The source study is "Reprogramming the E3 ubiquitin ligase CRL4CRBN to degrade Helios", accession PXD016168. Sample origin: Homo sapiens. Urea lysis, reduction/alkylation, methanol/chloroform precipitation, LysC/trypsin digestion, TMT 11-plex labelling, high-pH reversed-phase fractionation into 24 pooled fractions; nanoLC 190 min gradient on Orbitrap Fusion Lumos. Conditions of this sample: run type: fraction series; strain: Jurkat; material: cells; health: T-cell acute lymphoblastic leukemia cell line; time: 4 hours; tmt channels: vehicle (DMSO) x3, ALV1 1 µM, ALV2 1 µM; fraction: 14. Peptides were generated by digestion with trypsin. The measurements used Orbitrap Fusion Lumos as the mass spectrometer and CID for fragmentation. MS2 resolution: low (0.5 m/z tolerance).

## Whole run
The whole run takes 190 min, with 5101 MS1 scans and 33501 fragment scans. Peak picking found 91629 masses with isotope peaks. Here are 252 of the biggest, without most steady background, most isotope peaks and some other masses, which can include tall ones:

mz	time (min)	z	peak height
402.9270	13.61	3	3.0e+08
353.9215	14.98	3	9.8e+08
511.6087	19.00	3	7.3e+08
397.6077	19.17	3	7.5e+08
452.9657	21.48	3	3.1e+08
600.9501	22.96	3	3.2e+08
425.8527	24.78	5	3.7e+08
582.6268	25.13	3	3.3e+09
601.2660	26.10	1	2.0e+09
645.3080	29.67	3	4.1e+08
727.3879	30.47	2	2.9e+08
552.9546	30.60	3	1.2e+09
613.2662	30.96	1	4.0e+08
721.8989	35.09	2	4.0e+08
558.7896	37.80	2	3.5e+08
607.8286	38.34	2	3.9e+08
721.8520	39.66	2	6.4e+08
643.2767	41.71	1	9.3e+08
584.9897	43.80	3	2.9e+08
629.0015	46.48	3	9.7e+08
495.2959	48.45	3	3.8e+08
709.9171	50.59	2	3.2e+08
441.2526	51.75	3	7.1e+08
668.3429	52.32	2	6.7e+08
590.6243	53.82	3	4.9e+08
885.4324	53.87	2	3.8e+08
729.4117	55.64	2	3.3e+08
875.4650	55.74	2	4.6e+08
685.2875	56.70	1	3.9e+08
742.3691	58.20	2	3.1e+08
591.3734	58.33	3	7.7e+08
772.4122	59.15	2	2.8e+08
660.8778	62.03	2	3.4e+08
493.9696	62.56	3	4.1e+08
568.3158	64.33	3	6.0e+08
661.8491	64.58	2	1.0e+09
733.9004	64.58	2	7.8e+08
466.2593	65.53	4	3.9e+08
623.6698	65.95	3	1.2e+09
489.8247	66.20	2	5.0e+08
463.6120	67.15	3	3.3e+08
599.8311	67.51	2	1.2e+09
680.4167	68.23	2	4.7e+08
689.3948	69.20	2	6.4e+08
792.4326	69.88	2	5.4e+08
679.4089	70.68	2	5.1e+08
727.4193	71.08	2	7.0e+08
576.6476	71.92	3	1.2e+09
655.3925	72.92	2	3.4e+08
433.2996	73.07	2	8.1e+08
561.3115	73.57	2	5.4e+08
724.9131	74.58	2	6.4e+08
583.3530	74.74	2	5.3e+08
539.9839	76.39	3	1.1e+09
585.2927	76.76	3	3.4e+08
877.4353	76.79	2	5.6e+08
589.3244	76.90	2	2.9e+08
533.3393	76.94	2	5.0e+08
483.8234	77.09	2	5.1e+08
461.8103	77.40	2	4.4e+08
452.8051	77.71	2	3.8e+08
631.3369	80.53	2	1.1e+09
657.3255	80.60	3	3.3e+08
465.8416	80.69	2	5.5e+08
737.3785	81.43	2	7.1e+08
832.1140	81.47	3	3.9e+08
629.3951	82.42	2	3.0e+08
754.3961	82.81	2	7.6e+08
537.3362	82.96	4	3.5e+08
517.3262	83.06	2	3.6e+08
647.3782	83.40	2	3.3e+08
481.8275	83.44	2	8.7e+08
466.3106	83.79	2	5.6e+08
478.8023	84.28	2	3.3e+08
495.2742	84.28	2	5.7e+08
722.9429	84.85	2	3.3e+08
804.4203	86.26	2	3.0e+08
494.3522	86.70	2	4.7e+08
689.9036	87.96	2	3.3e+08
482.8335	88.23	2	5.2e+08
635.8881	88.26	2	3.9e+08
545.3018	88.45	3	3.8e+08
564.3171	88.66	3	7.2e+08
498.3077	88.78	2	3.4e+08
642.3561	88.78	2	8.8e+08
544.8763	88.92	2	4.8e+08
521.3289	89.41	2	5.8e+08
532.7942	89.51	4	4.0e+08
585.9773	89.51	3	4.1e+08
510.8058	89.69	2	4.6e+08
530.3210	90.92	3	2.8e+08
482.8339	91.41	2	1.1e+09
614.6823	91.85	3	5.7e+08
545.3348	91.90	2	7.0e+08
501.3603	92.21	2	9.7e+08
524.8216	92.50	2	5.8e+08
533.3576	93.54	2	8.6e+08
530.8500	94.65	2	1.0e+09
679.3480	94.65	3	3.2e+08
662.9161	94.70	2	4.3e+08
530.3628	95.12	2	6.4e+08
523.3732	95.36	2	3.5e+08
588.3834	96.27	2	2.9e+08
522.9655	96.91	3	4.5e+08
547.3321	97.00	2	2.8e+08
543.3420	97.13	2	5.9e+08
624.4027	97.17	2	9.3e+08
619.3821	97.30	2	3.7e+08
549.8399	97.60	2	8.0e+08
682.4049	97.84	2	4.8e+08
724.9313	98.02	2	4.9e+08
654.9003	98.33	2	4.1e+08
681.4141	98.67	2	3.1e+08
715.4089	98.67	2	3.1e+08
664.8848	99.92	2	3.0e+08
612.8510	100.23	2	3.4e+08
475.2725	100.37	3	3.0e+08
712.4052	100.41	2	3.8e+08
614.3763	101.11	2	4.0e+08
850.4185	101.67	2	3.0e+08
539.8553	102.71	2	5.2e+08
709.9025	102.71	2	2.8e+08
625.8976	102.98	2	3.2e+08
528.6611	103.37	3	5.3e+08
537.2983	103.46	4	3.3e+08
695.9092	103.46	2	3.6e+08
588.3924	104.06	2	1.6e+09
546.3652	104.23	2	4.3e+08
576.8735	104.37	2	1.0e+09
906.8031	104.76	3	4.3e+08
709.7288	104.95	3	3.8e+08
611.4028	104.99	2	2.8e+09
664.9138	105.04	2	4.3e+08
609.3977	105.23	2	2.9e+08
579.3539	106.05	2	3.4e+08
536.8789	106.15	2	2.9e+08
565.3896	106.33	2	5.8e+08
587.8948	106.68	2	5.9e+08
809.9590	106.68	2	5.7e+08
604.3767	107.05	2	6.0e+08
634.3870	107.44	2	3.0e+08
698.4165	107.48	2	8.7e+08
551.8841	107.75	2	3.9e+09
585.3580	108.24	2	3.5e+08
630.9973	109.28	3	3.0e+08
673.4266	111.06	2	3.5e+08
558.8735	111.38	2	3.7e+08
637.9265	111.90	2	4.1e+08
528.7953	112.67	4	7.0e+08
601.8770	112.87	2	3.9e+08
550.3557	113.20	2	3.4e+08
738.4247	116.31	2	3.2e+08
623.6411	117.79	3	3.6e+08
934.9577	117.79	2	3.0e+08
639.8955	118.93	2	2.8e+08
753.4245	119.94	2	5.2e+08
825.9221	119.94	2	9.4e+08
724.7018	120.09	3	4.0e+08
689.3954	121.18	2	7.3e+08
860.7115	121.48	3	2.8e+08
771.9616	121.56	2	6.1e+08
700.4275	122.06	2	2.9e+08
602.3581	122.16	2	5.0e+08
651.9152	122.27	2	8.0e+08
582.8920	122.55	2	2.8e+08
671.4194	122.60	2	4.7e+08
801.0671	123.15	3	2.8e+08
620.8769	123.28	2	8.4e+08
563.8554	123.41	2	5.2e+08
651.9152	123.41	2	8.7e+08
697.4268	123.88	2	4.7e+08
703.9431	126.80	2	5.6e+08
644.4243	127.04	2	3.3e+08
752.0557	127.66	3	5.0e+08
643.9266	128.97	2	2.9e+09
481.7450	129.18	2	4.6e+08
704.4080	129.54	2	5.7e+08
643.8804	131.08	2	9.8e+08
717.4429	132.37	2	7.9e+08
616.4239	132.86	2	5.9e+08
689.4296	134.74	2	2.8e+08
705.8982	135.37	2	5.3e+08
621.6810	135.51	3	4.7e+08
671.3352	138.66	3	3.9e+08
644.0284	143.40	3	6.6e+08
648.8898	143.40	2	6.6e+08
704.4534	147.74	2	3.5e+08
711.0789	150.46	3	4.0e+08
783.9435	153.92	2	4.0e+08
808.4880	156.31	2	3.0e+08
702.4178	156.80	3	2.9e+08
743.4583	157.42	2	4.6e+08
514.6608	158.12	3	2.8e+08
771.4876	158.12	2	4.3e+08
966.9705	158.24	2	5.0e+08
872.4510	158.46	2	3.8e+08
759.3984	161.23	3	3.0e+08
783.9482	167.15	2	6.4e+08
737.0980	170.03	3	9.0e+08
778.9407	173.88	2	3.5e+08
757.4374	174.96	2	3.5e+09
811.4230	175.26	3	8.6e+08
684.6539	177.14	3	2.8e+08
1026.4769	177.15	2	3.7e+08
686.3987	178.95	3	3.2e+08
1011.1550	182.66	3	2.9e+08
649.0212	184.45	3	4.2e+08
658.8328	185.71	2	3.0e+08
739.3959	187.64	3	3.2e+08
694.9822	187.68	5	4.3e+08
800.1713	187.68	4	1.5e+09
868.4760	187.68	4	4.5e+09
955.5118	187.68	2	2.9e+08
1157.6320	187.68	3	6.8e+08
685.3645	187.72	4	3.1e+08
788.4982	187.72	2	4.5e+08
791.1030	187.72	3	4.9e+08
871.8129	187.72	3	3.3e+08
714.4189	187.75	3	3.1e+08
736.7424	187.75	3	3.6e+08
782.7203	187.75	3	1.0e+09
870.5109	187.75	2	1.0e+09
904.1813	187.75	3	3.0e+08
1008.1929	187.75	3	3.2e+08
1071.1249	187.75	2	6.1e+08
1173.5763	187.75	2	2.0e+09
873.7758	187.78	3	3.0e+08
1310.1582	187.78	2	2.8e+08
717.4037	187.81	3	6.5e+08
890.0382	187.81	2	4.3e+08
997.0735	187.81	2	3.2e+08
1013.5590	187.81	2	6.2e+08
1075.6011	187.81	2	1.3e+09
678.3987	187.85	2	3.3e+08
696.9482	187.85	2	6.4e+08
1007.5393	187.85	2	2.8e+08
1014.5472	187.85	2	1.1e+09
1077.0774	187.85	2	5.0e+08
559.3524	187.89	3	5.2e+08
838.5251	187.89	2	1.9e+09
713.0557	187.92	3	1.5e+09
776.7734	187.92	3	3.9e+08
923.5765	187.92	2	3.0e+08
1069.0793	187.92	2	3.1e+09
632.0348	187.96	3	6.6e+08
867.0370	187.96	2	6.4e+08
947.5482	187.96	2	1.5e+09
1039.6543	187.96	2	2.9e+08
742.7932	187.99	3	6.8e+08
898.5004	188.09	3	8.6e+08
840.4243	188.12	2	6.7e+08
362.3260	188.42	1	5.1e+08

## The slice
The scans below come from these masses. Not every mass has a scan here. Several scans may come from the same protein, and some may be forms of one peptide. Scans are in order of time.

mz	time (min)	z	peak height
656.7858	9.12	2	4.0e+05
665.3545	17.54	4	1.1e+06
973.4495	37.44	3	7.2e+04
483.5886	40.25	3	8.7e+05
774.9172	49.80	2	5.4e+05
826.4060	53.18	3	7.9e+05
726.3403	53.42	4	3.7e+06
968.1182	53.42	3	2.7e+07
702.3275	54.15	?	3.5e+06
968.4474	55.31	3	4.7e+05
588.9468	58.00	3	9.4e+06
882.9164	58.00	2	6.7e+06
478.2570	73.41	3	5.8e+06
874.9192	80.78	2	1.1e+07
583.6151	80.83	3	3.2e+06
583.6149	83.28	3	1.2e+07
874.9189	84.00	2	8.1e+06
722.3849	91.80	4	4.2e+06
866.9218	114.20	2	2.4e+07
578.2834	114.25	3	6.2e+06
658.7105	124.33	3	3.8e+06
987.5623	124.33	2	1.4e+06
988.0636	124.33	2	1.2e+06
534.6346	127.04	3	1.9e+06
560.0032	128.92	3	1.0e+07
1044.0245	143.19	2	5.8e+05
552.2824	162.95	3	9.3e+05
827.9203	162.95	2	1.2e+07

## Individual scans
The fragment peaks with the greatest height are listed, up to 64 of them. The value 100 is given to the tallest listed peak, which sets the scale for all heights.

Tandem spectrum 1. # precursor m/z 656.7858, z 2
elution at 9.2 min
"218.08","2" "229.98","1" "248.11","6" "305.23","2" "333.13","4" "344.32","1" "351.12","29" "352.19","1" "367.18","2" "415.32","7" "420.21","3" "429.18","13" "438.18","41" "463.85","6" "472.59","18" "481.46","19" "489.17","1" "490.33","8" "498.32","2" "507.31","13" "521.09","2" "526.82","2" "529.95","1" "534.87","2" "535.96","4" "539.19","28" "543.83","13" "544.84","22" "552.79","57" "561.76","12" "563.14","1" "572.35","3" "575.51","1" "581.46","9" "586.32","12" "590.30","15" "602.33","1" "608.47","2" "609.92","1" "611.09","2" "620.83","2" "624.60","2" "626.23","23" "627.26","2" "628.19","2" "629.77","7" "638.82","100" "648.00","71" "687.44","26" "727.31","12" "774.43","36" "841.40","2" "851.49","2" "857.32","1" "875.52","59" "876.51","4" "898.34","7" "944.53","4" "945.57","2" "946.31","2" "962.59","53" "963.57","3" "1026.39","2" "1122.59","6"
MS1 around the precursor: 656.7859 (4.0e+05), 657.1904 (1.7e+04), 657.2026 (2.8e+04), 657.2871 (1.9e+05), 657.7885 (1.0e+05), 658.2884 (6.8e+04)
Top hit: [+229.1629]-GGAGNTSTSC[+57.0215]GD [firm]
Protein: Ribose-5-phosphate isomerase (RPIA, P49247)
Peaks accounted for: y3-H2O (333.13) | y3 (351.12) | y3 iso1 (352.19) | b3 (415.32) | y4-H2O (420.21) | y4 (438.18) | y5 (539.19) | b5 (586.32) | y6 (626.23) | y6 iso1 (627.26) | parent-H2O^2 (648.00) | b6 (687.44) | y7 (727.31) | b7 (774.43) | y8 (841.40) | b8 (875.52) | b8 iso1 (876.51) | y9 (898.34) | b9-H2O (944.53) | b9 (962.59) | b9 iso1 (963.57) | b10 (1122.59)

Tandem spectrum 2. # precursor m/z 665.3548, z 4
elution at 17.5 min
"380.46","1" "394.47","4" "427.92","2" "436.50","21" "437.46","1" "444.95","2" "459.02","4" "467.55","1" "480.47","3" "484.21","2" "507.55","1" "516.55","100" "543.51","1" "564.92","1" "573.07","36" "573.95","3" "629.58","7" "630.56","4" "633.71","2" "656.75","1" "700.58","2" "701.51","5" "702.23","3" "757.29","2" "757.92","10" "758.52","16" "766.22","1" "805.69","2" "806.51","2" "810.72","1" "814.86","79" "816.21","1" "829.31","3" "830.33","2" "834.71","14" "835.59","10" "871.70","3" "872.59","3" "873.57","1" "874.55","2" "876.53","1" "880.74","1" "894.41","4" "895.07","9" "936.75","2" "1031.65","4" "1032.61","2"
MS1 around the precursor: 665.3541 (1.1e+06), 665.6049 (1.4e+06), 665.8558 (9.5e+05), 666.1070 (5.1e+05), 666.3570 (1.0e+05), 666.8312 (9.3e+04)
Top hit: [+229.1629]-K[+229.1629]AEEDPEAADSGEPQNK[+229.1629]R [firm]
Protein: Telomeric repeat-binding factor 2-interacting protein 1 (TERF2IP, Q9NYB0)
Peaks accounted for: b3^2 (394.47) | y5^2 (436.50) | b4^2 (459.02) | b5^2 (516.55) | y8^2 (573.07) | y11^2 (701.51) | b10^2 (757.92) | y13^2 (814.86) | b13^2 (894.41) | b5 (1031.65) | b5 iso1 (1032.61)

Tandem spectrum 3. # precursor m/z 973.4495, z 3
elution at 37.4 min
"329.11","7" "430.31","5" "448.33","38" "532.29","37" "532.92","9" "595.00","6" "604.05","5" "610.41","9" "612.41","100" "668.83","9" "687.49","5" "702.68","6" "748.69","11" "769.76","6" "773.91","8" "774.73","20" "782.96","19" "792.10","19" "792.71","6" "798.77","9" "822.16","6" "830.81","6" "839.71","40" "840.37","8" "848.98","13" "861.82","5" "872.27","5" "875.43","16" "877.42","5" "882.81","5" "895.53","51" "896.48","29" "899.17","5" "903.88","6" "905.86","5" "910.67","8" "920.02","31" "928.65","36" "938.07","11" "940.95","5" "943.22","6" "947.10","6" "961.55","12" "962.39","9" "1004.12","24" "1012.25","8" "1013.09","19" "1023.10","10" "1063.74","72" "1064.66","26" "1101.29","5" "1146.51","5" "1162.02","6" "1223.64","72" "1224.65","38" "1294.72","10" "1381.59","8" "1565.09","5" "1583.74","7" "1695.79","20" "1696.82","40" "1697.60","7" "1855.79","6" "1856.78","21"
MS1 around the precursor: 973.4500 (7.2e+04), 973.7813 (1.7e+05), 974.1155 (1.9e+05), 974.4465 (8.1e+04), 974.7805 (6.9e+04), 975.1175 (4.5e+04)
Top hit: [+229.1629]-GGAGNTSTSC[+57.0215]GDSNSIC[+57.0215]PAPSTM[+15.9949]SK[+229.1629] [firm]
Protein: Ribose-5-phosphate isomerase (RPIA, P49247)
Peaks accounted for: y6^2 (448.33) | y8^2 (532.29) | y3 (610.41) | y9^2 (612.41) | y10^2 (668.83) | b6 (687.49) | b14^2 (748.69) | y12^2 (769.76) | b15-H2O^2 (782.96) | b15^2 (792.10) | b16-H2O^2 (839.71) | b8 (875.43) | y6-H2O (877.42) | y6 (895.53) | y6 iso1 (896.48) | y15^2 (899.17) | b17^2 (928.65) | y8 (1063.74) | y8 iso1 (1064.66) | y9 (1223.64) | y9 iso1 (1224.65) | b12 (1294.72) | b13 (1381.59) | b16 (1695.79) | b17 (1855.79)

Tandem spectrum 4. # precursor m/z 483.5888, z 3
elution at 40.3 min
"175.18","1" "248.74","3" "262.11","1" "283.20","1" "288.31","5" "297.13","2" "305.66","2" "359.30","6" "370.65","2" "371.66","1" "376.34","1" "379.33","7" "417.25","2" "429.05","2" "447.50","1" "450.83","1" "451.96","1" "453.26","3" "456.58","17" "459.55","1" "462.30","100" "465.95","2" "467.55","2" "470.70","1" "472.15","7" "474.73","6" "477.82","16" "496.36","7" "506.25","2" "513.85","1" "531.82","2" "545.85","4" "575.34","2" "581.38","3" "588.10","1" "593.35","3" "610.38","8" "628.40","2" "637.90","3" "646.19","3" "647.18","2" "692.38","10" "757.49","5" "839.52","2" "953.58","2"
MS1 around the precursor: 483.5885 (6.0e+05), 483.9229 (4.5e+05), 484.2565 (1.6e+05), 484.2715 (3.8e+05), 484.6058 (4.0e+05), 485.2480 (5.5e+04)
Top hit: [+229.1629]-M[+15.9949]ESVFNHAIR [firm]
Protein: Cytoplasmic FMR1-interacting protein 1 (CYFIP1, Q7L576)
Peaks accounted for: y4^2 (248.74) | y2 (288.31) | y3 (359.30) | y6^2 (379.33) | y4 (496.36) | b2 (506.25) | b7^2 (545.85) | b3-H2O (575.34) | b8^2 (581.38) | b3 (593.35) | y5 (610.38) | b9^2 (637.90) | b4 (692.38) | y6 (757.49) | b5 (839.52) | b6 (953.58)

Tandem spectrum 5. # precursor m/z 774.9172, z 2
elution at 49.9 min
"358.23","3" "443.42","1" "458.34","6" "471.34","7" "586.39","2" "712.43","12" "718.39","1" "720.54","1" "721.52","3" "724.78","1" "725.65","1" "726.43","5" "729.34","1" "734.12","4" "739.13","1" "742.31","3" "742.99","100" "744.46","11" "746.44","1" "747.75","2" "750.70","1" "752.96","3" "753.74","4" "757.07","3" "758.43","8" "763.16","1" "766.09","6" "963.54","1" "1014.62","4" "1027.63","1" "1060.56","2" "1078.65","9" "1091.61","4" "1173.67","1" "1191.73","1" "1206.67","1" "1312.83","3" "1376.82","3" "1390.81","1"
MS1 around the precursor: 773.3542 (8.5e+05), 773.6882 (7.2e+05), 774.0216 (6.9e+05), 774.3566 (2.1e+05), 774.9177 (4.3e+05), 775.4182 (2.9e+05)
Top hit: [+229.1629]-IDQENNETK[+229.1629] [fair]
Protein: Zinc finger protein 250 (ZNF250, P15622), if the peptide is right
Peaks accounted for: y1-H2O (358.23) | b2 (458.34) | parent-H2O^2 (766.09) | y7 (1091.61)

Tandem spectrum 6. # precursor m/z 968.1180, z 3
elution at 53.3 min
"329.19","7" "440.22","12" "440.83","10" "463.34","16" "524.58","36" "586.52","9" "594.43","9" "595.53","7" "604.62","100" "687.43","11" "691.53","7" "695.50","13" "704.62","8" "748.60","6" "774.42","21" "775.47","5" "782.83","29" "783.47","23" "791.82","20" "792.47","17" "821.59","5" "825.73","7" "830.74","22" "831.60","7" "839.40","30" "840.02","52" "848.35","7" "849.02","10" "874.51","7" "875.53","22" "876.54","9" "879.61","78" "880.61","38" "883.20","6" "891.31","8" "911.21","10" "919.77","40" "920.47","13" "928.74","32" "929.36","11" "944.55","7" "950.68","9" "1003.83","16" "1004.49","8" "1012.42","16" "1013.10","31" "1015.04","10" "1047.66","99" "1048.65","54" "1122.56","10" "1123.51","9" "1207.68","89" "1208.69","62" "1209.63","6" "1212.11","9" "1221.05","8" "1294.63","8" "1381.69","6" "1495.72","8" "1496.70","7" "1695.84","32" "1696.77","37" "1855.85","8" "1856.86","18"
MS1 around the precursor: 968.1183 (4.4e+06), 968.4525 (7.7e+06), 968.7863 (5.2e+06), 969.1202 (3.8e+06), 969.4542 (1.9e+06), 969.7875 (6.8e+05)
Compared with scan 3, this peptide measures about 15.99 Da lighter. Shared peaks include scan 3's b8, b12, b13, b14^2, b15^2, b16, b17 and b17^2. Moved by the same mass, divided by the ion's charge: that scan's y3 to 594.43, y6 to 879.61, y8 to 1047.66, y8^2 to 524.58, y9 to 1207.68.
Top hit: [+229.1629]-GGAGNTSTSC[+57.0215]GDSNSIC[+57.0215]PAPSTMSK[+229.1629] [firm]
Protein: Ribose-5-phosphate isomerase (RPIA, P49247)
Peaks accounted for: y2 (463.34) | y8^2 (524.58) | b5 (586.52) | y3 (594.43) | y9^2 (604.62) | b6 (687.43) | b13^2 (691.53) | y4 (695.50) | y11^2 (704.62) | b14^2 (748.60) | b7 (774.42) | b7 iso1 (775.47) | b15-H2O^2 (782.83) | b15^2 (791.82) | b16-H2O^2 (839.40) | b16^2 (848.35) | b8 (875.53) | b8 iso1 (876.54) | y6 (879.61) | y6 iso1 (880.61) | y15^2 (891.31) | b17-H2O^2 (919.77) | b17^2 (928.74) | b9-H2O (944.55) | y7 (950.68) | b19^2 (1012.42) | y8 (1047.66) | y8 iso1 (1048.65) | b10 (1122.56) | b10 iso1 (1123.51) | y9 (1207.68) | y9 iso1 (1208.69) | b12 (1294.63) | b13 (1381.69) | b14 (1495.72) | b14 iso1 (1496.70) | b16 (1695.84) | b16 iso1 (1696.77) | b17 (1855.85)

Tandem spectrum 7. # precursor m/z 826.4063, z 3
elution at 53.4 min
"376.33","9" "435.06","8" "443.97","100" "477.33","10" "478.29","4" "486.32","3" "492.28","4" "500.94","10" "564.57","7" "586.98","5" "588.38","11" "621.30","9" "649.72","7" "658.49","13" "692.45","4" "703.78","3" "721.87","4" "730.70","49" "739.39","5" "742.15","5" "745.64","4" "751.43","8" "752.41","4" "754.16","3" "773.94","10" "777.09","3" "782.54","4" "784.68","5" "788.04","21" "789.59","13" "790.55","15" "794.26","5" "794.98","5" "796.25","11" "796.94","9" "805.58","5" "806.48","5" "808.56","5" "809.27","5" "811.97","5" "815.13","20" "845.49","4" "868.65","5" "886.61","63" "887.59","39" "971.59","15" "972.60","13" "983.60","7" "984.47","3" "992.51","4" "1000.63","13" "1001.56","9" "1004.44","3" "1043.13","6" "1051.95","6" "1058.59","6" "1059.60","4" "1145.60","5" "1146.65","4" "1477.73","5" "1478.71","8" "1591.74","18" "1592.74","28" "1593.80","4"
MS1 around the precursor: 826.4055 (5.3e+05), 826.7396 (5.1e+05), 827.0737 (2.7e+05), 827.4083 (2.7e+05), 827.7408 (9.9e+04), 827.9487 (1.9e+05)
Top hit: [+229.1629]-SGDVYGYSSC[+57.0215]TANPPSQTK[+229.1629] [firm]
Protein: Coiled-coil domain-containing protein 71 (CCDC71, Q8IV32)
Peaks accounted for: y1 (376.33) | y6^2 (443.97) | y2 (477.33) | y2 iso1 (478.29) | y7^2 (500.94) | y9^2 (586.98) | b4 (588.38) | y4 (692.45) | b11^2 (703.78) | b12-H2O^2 (730.70) | b12^2 (739.39) | b5 (751.43) | b5 iso1 (752.41) | y12^2 (754.16) | y5 (789.59) | b13^2 (796.25) | b6 (808.56) | y6-H2O (868.65) | y6 (886.61) | y6 iso1 (887.59) | b7 (971.59) | y7-NH3 (983.60) | y7-NH3 iso1 (984.47) | y7 (1000.63) | y7 iso1 (1001.56) | b8 (1058.59) | b8 iso1 (1059.60) | b9 (1145.60) | b9 iso1 (1146.65) | b12 (1477.73) | b13 (1591.74)

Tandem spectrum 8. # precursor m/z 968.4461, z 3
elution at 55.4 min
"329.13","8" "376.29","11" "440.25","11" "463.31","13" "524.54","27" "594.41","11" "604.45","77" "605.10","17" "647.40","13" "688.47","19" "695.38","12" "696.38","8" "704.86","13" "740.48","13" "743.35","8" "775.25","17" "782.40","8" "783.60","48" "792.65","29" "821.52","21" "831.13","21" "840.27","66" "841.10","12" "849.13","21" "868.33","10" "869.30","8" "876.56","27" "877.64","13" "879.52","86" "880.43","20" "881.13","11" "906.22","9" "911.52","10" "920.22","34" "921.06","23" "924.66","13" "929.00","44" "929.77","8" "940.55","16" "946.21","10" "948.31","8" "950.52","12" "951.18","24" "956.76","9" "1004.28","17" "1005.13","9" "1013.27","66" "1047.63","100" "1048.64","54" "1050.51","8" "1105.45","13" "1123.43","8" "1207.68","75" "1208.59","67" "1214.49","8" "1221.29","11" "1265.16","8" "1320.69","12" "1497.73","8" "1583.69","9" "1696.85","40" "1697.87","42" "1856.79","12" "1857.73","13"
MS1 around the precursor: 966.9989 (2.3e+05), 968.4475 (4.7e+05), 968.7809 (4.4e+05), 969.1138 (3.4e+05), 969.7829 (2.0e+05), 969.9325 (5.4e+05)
Compared with scan 6, the neutral mass is about 0.98 Da heavier. Shared peaks include scan 6's y3, y4, y6, y7, y8, y8^2, y9 and y9^2.
Top hit: [+229.1629]-GGAGN[+0.9840]TSTSC[+57.0215]GDSNSIC[+57.0215]PAPSTMSK[+229.1629] [good]
Protein: Ribose-5-phosphate isomerase (RPIA, P49247)
Peaks accounted for: y1 (376.29) | y6^2 (440.25) | y2 (463.31) | y8^2 (524.54) | y3 (594.41) | y9^2 (604.45) | b6 (688.47) | y4 (695.38) | b7 (775.25) | y5 (782.40) | b15-H2O^2 (783.60) | b15^2 (792.65) | b16-H2O^2 (840.27) | b16^2 (849.13) | b8 (876.56) | b8 iso1 (877.64) | y6 (879.52) | y6 iso1 (880.43) | b17-H2O^2 (920.22) | b17^2 (929.00) | y7 (950.52) | b19-H2O^2 (1004.28) | b19^2 (1013.27) | y8 (1047.63) | y8 iso1 (1048.64) | b10-H2O or b21^2 (1105.45) | b10 (1123.43) | y9 (1207.68) | y9 iso1 (1208.59) | b23^2 (1221.29) | y10 (1320.69) | b15 (1583.69) | b16 (1696.85) | b16 iso1 (1697.87) | b17 (1856.79) | b17 iso1 (1857.73)

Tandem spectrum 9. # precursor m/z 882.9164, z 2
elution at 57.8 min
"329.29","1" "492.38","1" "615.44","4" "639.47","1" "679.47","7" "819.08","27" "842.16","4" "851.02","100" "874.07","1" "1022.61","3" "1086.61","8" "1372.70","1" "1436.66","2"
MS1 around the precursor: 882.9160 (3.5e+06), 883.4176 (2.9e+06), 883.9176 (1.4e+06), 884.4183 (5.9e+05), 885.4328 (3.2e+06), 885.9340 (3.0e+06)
Top hit: [+229.1629]-VYFGM[+15.9949]QDGSVNM[+15.9949]R [good]
Protein: Ribose-5-phosphate isomerase (RPIA, P49247)
Peaks accounted for: b1 (329.29) | b2 (492.38) | b3 (639.47) | b7 (1086.61) | y12 (1436.66)

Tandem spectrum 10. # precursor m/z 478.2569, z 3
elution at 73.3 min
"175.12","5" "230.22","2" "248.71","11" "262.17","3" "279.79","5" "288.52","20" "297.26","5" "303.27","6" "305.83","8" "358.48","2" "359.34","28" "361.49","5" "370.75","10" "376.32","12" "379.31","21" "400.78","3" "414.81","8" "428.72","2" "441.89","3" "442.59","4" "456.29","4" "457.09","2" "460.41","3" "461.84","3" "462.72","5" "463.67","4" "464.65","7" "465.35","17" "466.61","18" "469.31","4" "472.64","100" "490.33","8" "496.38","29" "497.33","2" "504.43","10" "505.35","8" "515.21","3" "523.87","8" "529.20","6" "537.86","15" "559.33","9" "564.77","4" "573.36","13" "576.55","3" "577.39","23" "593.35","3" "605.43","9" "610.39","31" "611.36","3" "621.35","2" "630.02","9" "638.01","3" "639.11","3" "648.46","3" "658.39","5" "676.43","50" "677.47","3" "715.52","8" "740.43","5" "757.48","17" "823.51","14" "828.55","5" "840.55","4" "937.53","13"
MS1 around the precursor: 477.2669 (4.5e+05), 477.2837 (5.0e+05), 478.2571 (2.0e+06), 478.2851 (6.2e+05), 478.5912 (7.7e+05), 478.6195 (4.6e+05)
Against scan 4, this peptide measures about 16.00 Da lighter. Shared peaks include that scan's y3, y4, y4^2, y5, y6 and y6^2. Moved by the same mass: that scan's b2 to 490.33, b3 to 577.39, b4 to 676.43, b5 to 823.51, b6 to 937.53.
Top hit: [+229.1629]-MESVFNHAIR [firm]
Protein: Cytoplasmic FMR1-interacting protein 1 (CYFIP1, Q7L576)
Peaks accounted for: y1 (175.12) | y4^2 (248.71) | y5^2 (305.83) | y3 (359.34) | y6^2 (379.31) | b6^2 (469.31) | b2 (490.33) | y4 (496.38) | y4 iso1 (497.33) | b7^2 (537.86) | b3-H2O (559.33) | b8^2 (573.36) | b3 (577.39) | y5 (610.39) | y5 iso1 (611.36) | b9^2 (630.02) | a4 (648.46) | b4-H2O (658.39) | b4 (676.43) | b4 iso1 (677.47) | y6 (757.48) | b5 (823.51) | b6 (937.53)

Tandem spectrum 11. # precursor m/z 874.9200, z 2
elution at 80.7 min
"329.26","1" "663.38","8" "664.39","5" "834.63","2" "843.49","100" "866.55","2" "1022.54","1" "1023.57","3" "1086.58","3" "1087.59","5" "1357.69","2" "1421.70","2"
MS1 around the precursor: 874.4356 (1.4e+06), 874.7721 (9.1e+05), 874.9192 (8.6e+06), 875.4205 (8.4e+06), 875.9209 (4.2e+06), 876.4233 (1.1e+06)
Top hit: [+229.1629]-VYFGM[+15.9949]QDGSVNMR [good]
Protein: Ribose-5-phosphate isomerase (RPIA, P49247)
Peaks accounted for: b1 (329.26) | y6 (663.38) | y6 iso1 (664.39) | b5 (843.49) | b7 (1086.58)

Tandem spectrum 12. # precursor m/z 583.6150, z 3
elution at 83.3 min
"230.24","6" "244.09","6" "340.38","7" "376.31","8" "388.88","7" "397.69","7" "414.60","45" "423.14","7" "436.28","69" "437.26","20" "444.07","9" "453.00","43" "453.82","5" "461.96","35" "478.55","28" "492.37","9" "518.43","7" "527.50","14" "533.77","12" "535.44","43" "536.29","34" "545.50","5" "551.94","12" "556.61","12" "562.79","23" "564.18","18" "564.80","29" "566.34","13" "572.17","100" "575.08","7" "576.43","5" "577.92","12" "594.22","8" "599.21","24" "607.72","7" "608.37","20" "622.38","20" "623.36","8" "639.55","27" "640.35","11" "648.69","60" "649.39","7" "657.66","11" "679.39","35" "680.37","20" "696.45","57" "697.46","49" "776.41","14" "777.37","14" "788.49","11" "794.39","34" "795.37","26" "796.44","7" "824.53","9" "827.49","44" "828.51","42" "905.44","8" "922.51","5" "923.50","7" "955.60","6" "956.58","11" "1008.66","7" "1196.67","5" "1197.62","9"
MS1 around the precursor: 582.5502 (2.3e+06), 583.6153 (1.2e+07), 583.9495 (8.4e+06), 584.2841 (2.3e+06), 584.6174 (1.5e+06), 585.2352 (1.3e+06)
Top hit: [+229.1629]-VYFGMQDGSVNM[+15.9949]R [firm]
Protein: Ribose-5-phosphate isomerase (RPIA, P49247)
Peaks accounted for: y6^2 (340.38) | y7-H2O^2 (388.88) | y7^2 (397.69) | y3 (436.28) | y3 iso1 (437.26) | y8^2 (461.96) | b6^2 (478.55) | b2 (492.37) | y9^2 (527.50) | y4 (535.44) | b8^2 (564.18) | parent-H2O^3 (577.92) | y5 (622.38) | y5 iso1 (623.36) | b3 (639.55) | b10^2 (657.66) | y6 (679.39) | y6 iso1 (680.37) | b4 (696.45) | y7-H2O (776.41) | y7 (794.39) | b5 (827.49) | y8-NH3 (905.44) | y8 (922.51) | b6 (955.60) | b9-H2O (1196.67) | b9-NH3 (1197.62)

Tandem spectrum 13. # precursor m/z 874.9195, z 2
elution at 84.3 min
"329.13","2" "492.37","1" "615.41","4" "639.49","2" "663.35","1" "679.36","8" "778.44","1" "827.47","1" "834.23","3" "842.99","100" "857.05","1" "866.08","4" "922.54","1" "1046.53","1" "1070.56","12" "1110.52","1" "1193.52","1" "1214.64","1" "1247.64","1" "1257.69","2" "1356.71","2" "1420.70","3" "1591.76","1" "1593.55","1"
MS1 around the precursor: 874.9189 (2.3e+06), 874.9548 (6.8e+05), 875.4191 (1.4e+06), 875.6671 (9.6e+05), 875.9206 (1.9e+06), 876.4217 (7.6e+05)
Same neutral mass as scan 12, at another charge. Recurring here: scan 12's b2, b5 and y6.
Top hit: [+229.1629]-VYFGMQDGSVNM[+15.9949]R [firm]
Protein: Ribose-5-phosphate isomerase (RPIA, P49247)
Peaks accounted for: b2 (492.37) | y6 (679.36) | b5 (827.47) | parent-H2O^2 (866.08) | b7 (1070.56) | b9 (1214.64) | y12 (1420.70)

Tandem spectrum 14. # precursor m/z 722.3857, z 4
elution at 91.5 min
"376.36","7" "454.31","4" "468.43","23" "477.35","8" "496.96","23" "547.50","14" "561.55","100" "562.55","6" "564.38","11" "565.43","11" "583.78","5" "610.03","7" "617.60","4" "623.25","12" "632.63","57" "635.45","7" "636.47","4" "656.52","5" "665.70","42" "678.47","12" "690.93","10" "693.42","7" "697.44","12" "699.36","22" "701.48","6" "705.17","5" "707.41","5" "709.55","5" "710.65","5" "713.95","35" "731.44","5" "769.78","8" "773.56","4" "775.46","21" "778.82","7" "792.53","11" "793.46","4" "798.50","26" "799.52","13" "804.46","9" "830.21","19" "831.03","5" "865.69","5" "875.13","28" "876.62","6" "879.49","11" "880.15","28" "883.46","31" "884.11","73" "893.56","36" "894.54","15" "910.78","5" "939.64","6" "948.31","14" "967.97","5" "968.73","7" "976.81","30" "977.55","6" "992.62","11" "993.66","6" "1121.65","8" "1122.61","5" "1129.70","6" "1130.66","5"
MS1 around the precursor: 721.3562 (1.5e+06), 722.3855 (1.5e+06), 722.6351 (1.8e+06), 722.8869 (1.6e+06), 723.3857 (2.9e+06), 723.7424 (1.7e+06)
Top hit: [+229.1629]-ELYYHGEPLNVNVHVTNNSTK[+229.1629] [firm]
Protein: Beta-arrestin-2 (ARRB2, P32121)
Peaks accounted for: y1 (376.36) | b2-H2O (454.31) | b5^2 (468.43) | y2 (477.35) | b6^2 or y7^2 (496.96) | b7^2 (561.55) | y3 (564.38) | y8^2 (565.43) | b8^2 (610.03) | y15^3 or b14^3 (632.63) | b3 (635.45) | b15^3 (665.70) | y4 (678.47) | y17^3 (697.44) | b16^3 (699.36) | y5-NH3 or b18^3 (775.46) | y5 (792.53) | y5 iso1 (793.46) | b4 (798.50) | b4 iso1 (799.52) | b19^3 (804.46) | b12^2 (830.21) | y6-NH3 (876.62) | b13^2 (879.49) | y14^2 (883.46) | y6 (893.56) | y6 iso1 (894.54) | y15^2 or b14^2 (948.31) | y16^2 (976.81) | y7 or b6 (992.62) | b7 (1121.65) | b7 iso1 (1122.61) | y8 (1129.70) | y8 iso1 (1130.66)

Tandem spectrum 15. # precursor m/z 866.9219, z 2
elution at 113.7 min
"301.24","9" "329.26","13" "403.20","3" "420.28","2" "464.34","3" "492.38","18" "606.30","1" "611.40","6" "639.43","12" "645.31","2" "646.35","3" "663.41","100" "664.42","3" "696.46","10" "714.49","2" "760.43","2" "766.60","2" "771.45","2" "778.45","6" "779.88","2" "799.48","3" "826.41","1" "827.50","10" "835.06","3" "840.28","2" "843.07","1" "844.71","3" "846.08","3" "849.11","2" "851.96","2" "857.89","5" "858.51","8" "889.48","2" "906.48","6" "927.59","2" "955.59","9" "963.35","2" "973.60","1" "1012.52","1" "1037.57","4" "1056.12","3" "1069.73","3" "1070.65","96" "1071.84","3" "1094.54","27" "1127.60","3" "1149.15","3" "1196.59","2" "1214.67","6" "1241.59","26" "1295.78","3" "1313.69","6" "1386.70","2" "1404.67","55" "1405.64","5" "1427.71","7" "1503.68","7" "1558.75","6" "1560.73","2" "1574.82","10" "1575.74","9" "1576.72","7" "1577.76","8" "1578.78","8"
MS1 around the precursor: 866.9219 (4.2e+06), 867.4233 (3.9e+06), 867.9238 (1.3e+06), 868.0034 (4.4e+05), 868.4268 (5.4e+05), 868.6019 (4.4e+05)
Compared with scan 12, the neutral mass is about 15.99 Da lighter. Recurring here: scan 12's b2, b3, b4, b5 and b6. Shifted by that mass: that scan's y3 to 420.28, y5 to 606.30, y6 to 663.41, y7 to 778.45, y8 to 906.48.
Top hit: [+229.1629]-VYFGMQDGSVNMR [firm]
Protein: Ribose-5-phosphate isomerase (RPIA, P49247)
Peaks accounted for: a1 (301.24) | b1 (329.26) | y3-NH3 (403.20) | y3 (420.28) | a2 (464.34) | b2 (492.38) | y5 (606.30) | a3 (611.40) | b3 (639.43) | y6-H2O (645.31) | y6-NH3 (646.35) | y6 (663.41) | y6 iso1 (664.42) | b4 (696.46) | y7-H2O (760.43) | y7 (778.45) | a5 (799.48) | b5 (827.50) | parent-H2O^2 (857.89) | y8-NH3 (889.48) | y8 (906.48) | b6 (955.59) | y9 (1037.57) | b7 (1070.65) | b7 iso1 (1071.84) | y10 (1094.54) | b8 (1127.60) | b9-H2O (1196.59) | b9 (1214.67) | y11 (1241.59) | b10-H2O (1295.78) | b10 (1313.69) | y12-H2O (1386.70) | y12 (1404.67) | y12 iso1 (1405.64) | b11 (1427.71) | b12 (1558.75)

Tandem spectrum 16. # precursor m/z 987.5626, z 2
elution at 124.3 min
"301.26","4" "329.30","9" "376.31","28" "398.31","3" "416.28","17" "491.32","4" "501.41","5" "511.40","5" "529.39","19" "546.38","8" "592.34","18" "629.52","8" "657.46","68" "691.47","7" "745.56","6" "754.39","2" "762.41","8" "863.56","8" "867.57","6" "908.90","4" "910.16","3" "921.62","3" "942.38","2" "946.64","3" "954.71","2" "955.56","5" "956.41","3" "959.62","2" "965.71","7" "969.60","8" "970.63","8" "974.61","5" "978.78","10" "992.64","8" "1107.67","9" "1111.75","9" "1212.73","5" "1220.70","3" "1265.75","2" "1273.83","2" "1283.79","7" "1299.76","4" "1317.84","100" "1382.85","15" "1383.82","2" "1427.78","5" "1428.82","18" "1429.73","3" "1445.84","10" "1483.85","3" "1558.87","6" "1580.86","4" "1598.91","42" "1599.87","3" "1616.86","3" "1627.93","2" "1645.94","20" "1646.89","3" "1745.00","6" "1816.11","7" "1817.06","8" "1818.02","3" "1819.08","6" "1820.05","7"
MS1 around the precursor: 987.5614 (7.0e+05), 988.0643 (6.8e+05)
Top hit: [+229.1629]-VSIQPLDETAVTDK[+229.1629] [firm]
Protein: Exonuclease 1 (EXO1, Q9UQ84)
Peaks accounted for: a1 (301.26) | b1 (329.30) | y1 (376.31) | b2-H2O (398.31) | b2 (416.28) | y2 (491.32) | a3 (501.41) | b3-H2O (511.40) | b3 (529.39) | y3 (592.34) | a4 (629.52) | b4 (657.46) | y4 (691.47) | y5-NH3 (745.56) | b5 (754.39) | y5 (762.41) | y6 (863.56) | b6 (867.57) | a7 (954.71) | b7-NH3 (965.71) | y7-H2O (974.61) | parent-H2O^2 (978.78) | y7 (992.64) | y8 (1107.67) | b8 (1111.75) | b9 (1212.73) | y9 (1220.70) | b10-H2O (1265.75) | b10 (1283.79) | y10-H2O (1299.76) | y10 (1317.84) | b11 (1382.85) | b11 iso1 (1383.82) | y11-H2O (1427.78) | y11-NH3 (1428.82) | y11-NH3 iso1 (1429.73) | y11 (1445.84) | b12 (1483.85) | y12 (1558.87) | b13-H2O (1580.86) | b13 (1598.91) | b13 iso1 (1599.87) | y13-H2O (1627.93) | y13 (1645.94) | y13 iso1 (1646.89)

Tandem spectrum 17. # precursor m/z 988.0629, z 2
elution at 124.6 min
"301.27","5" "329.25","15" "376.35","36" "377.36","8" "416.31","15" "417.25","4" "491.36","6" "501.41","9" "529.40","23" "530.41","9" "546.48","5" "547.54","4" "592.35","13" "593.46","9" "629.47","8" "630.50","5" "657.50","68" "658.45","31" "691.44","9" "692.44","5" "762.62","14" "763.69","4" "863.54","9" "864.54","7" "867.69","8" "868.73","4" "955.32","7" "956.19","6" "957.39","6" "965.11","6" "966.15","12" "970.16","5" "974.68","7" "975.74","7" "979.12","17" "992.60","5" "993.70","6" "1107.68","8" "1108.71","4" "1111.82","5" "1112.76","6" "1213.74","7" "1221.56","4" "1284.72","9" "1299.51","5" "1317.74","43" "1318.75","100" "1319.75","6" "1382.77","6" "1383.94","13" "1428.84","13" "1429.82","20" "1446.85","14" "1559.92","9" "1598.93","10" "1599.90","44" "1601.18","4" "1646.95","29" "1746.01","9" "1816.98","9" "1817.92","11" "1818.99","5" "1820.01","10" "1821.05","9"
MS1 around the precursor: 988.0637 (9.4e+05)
Top hit: [+229.1629]-VSIQPLDETAVTDK[+229.1629] isolated at M+1 [fair]; alternatively [+229.1629]-VSIQ[+0.9840]PLDETAVTDK[+229.1629] [speculative]
Deamidation and a 13C precursor both add about 1 Da.
Protein: Exonuclease 1 (EXO1, Q9UQ84)
Fragments explained for the leading candidate: a1 (301.27) | b1 (329.25) | y1 (376.35) | y1 iso1 (377.36) | b2 (416.31) | b2 iso1 (417.25) | y2 (491.36) | a3 (501.41) | b3 (529.40) | b3 iso1 (530.41) | y3 (592.35) | a4 (629.47) | b4 (657.50) | b4 iso1 (658.45) | y4 (691.44) | y5 (762.62) | y5 iso1 (763.69) | y6 (863.54) | y6 iso1 (864.54) | b6 (867.69) | b6 iso1 (868.73) | y7-H2O (974.68) | y7 (992.60) | y8 (1107.68) | y8 iso1 (1108.71) | b8 (1111.82) | y10 (1317.74) | b11 (1382.77) | y11-NH3 (1428.84) | b13 (1598.93)

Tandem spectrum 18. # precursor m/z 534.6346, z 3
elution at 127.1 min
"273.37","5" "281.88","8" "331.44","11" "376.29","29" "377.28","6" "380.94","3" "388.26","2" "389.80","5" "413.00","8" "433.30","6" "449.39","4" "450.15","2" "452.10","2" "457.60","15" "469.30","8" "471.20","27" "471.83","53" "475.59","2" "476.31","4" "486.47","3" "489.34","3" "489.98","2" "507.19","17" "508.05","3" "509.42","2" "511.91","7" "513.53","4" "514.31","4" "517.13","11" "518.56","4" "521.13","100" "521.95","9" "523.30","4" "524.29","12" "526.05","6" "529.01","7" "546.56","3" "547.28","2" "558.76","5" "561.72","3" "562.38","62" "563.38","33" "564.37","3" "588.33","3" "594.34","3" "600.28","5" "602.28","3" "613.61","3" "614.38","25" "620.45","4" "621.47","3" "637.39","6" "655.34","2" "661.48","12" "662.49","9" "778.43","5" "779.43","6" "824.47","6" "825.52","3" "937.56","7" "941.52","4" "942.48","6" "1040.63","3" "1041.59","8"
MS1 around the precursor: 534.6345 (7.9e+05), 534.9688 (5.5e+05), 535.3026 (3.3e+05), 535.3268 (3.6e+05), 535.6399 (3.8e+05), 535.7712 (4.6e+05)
Top hit: [+229.1629]-HYTFYVWK[+229.1629] [firm]
Protein: Dol-P-Glc:Glc(2)Man(9)GlcNAc(2)-PP-Dol alpha-1,2-glucosyltransferase (ALG10, Q5BKT4) (or a close relative)
Peaks accounted for: y3^2 (331.44) | y1 (376.29) | y1 iso1 (377.28) | b4^2 (389.80) | y4^2 (413.00) | b5^2 (471.20) | y5^2 (486.47) | b6^2 (521.13) | y2 (562.38) | y3 (661.48) | b4 (778.43) | y4 (824.47) | y4 iso1 (825.52) | b5 (941.52) | b6 (1040.63)

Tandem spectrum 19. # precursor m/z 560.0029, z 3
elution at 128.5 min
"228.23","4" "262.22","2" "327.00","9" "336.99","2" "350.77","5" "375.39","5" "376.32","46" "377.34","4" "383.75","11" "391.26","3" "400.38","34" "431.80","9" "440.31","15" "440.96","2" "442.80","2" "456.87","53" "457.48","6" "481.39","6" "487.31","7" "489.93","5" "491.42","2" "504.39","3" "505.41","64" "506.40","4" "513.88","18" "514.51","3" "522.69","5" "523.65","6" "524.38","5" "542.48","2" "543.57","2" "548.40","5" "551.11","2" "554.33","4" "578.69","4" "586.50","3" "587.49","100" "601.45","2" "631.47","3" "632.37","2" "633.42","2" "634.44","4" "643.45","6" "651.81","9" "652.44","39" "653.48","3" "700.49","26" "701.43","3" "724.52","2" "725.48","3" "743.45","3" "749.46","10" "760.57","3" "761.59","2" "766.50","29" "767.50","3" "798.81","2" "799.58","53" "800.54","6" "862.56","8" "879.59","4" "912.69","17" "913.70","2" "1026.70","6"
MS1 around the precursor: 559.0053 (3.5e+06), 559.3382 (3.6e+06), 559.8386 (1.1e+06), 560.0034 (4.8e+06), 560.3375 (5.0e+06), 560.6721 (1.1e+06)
Top hit: [+229.1629]-VQSGVVINFEK[+229.1629] [firm]
Protein: Integrator complex subunit 6-like (INTS6L, Q5JSJ4) (or a close relative)
Peaks accounted for: y3^2 (327.00) | b5^2 (350.77) | y1 (376.32) | y1 iso1 (377.34) | y4^2 (383.75) | b6^2 (400.38) | y5^2 or b2-NH3 (440.31) | b7^2 (456.87) | y6^2 (489.93) | y2 (505.41) | y2 iso1 (506.40) | b8^2 (513.88) | b9^2 (587.49) | b4 (601.45) | y3-H2O (634.44) | b10^2 (651.81) | y3 (652.44) | y3 iso1 (653.48) | b5 (700.49) | b5 iso1 (701.43) | y4-NH3 (749.46) | y4 (766.50) | y4 iso1 (767.50) | b6 (799.58) | b6 iso1 (800.54) | y5-NH3 (862.56) | y5 (879.59) | b7 (912.69) | b7 iso1 (913.70) | b8 (1026.70)

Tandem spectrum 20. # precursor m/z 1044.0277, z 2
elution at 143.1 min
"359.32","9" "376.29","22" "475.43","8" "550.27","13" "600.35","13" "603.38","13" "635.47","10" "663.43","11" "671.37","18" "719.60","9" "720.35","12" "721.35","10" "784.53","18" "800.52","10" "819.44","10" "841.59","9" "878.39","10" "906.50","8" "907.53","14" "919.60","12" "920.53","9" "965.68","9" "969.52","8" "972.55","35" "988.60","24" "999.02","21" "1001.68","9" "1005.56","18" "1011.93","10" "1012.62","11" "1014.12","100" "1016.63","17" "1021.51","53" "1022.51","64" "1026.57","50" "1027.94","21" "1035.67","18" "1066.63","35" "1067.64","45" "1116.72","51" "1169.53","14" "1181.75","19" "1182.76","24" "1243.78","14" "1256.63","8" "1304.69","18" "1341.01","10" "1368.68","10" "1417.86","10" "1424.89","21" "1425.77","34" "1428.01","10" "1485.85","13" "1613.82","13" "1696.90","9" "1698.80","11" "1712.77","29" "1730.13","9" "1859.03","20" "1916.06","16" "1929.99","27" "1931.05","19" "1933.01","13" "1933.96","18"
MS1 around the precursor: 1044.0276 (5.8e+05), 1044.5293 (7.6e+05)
Top hit: [+229.1629]-C[+57.0215]C[+57.0215]LGWDFSTQQVK[+229.1629] [firm]
Protein: Xylulose kinase (XYLB, O75191)
Peaks accounted for: y1-NH3 (359.32) | y1 (376.29) | y2 (475.43) | b2 (550.27) | y3 (603.38) | a3 (635.47) | b3 (663.43) | b4 (720.35) | a5 (878.39) | b5 (906.50) | y6 (919.60) | y6 iso1 (920.53) | b6 (1021.51) | y7 (1066.63) | y8 (1181.75) | y10 (1424.89)

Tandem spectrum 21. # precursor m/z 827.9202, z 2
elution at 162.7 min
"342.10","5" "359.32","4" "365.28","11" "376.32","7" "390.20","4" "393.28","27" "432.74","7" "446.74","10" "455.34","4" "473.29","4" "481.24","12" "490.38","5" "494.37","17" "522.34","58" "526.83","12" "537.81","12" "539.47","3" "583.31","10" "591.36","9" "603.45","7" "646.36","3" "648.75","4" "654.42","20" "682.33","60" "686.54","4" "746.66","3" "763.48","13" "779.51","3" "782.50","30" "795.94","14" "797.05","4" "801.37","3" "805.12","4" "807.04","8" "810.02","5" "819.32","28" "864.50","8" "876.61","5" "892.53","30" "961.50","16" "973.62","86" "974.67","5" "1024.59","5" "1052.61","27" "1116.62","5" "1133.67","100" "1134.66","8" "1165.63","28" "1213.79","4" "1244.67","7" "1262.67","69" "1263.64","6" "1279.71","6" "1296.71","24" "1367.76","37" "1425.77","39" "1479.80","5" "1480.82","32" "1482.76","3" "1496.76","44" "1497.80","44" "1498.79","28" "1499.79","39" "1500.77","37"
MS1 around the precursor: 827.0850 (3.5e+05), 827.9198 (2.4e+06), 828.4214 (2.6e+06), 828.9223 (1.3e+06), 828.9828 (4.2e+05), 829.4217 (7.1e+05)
Top hit: [+229.1629]-YEC[+57.0215]PIC[+57.0215]LMALR [firm]
Protein: TNF receptor-associated factor 6 (TRAF6, Q9Y4K3)
Peaks accounted for: y3 (359.32) | a1 (365.28) | b1 (393.28) | y4-NH3 (473.29) | y4 (490.38) | a2 (494.37) | b2 (522.34) | y5 (603.45) | a3 (654.42) | b3 (682.33) | y6 (763.48) | b4 (779.51) | parent-H2O^2 (819.32) | a5 (864.50) | y7 (876.61) | b5 (892.53) | y8 (973.62) | y8 iso1 (974.67) | a6 (1024.59) | b6 (1052.61) | y9-NH3 (1116.62) | y9 (1133.67) | y9 iso1 (1134.66) | b7 (1165.63) | y10-H2O (1244.67) | y10 (1262.67) | y10 iso1 (1263.64) | b8 (1296.71) | b9 (1367.76) | b10 (1480.82)

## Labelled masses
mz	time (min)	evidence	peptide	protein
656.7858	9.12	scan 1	[+229.1629]-GGAGNTSTSC[+57.0215]GD	RPIA
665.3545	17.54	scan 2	[+229.1629]-K[+229.1629]AEEDPEAADSGEPQNK[+229.1629]R	TERF2IP
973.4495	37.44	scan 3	[+229.1629]-GGAGNTSTSC[+57.0215]GDSNSIC[+57.0215]PAPSTM[+15.9949]SK[+229.1629]	RPIA
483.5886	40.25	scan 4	[+229.1629]-M[+15.9949]ESVFNHAIR	CYFIP1
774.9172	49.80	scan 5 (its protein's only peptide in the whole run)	[+229.1629]-IDQENNETK[+229.1629] (uncertain)	ZNF250, if the peptide is right (rests on one peptide)
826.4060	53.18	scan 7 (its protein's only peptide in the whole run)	[+229.1629]-SGDVYGYSSC[+57.0215]TANPPSQTK[+229.1629]	CCDC71 (rests on one peptide)
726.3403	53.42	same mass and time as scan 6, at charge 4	[+229.1629]-GGAGNTSTSC[+57.0215]GDSNSIC[+57.0215]PAPSTMSK[+229.1629]	RPIA
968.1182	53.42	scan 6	[+229.1629]-GGAGNTSTSC[+57.0215]GDSNSIC[+57.0215]PAPSTMSK[+229.1629]	RPIA
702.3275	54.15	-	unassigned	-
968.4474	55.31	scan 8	[+229.1629]-GGAGN[+0.9840]TSTSC[+57.0215]GDSNSIC[+57.0215]PAPSTMSK[+229.1629]	RPIA
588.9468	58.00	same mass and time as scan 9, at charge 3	[+229.1629]-VYFGM[+15.9949]QDGSVNM[+15.9949]R	RPIA
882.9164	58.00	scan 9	[+229.1629]-VYFGM[+15.9949]QDGSVNM[+15.9949]R	RPIA
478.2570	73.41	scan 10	[+229.1629]-MESVFNHAIR	CYFIP1
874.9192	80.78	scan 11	[+229.1629]-VYFGM[+15.9949]QDGSVNMR	RPIA
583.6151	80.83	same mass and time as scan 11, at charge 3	[+229.1629]-VYFGM[+15.9949]QDGSVNMR	RPIA
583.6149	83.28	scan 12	[+229.1629]-VYFGMQDGSVNM[+15.9949]R	RPIA
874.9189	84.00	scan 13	[+229.1629]-VYFGMQDGSVNM[+15.9949]R	RPIA
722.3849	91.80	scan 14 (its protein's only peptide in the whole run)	[+229.1629]-ELYYHGEPLNVNVHVTNNSTK[+229.1629]	ARRB2 (rests on one peptide)
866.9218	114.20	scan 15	[+229.1629]-VYFGMQDGSVNMR	RPIA
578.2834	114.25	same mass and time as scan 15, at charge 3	[+229.1629]-VYFGMQDGSVNMR	RPIA
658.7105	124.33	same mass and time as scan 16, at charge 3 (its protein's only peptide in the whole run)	[+229.1629]-VSIQPLDETAVTDK[+229.1629]	EXO1 (rests on one peptide)
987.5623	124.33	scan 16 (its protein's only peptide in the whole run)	[+229.1629]-VSIQPLDETAVTDK[+229.1629]	EXO1 (rests on one peptide)
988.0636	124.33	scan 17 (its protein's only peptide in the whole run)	[+229.1629]-VSIQPLDETAVTDK[+229.1629] isolated at M+1 (uncertain)	EXO1 (rests on one peptide)
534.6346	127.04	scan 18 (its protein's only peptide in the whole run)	[+229.1629]-HYTFYVWK[+229.1629]	ALG10 (or a close relative) (rests on one peptide)
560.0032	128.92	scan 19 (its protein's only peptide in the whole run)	[+229.1629]-VQSGVVINFEK[+229.1629]	INTS6L (or a close relative) (rests on one peptide)
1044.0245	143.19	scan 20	[+229.1629]-C[+57.0215]C[+57.0215]LGWDFSTQQVK[+229.1629]	XYLB
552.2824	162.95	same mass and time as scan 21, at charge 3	[+229.1629]-YEC[+57.0215]PIC[+57.0215]LMALR	TRAF6
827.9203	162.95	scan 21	[+229.1629]-YEC[+57.0215]PIC[+57.0215]LMALR	TRAF6

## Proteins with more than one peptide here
- Scans 1, 3, 6, 8, 9, 11, 12, 13 and 15: 3 peptides of Ribose-5-phosphate isomerase (RPIA, P49247). These scans cover residues 53-77 and 294-306 of its 311 residues.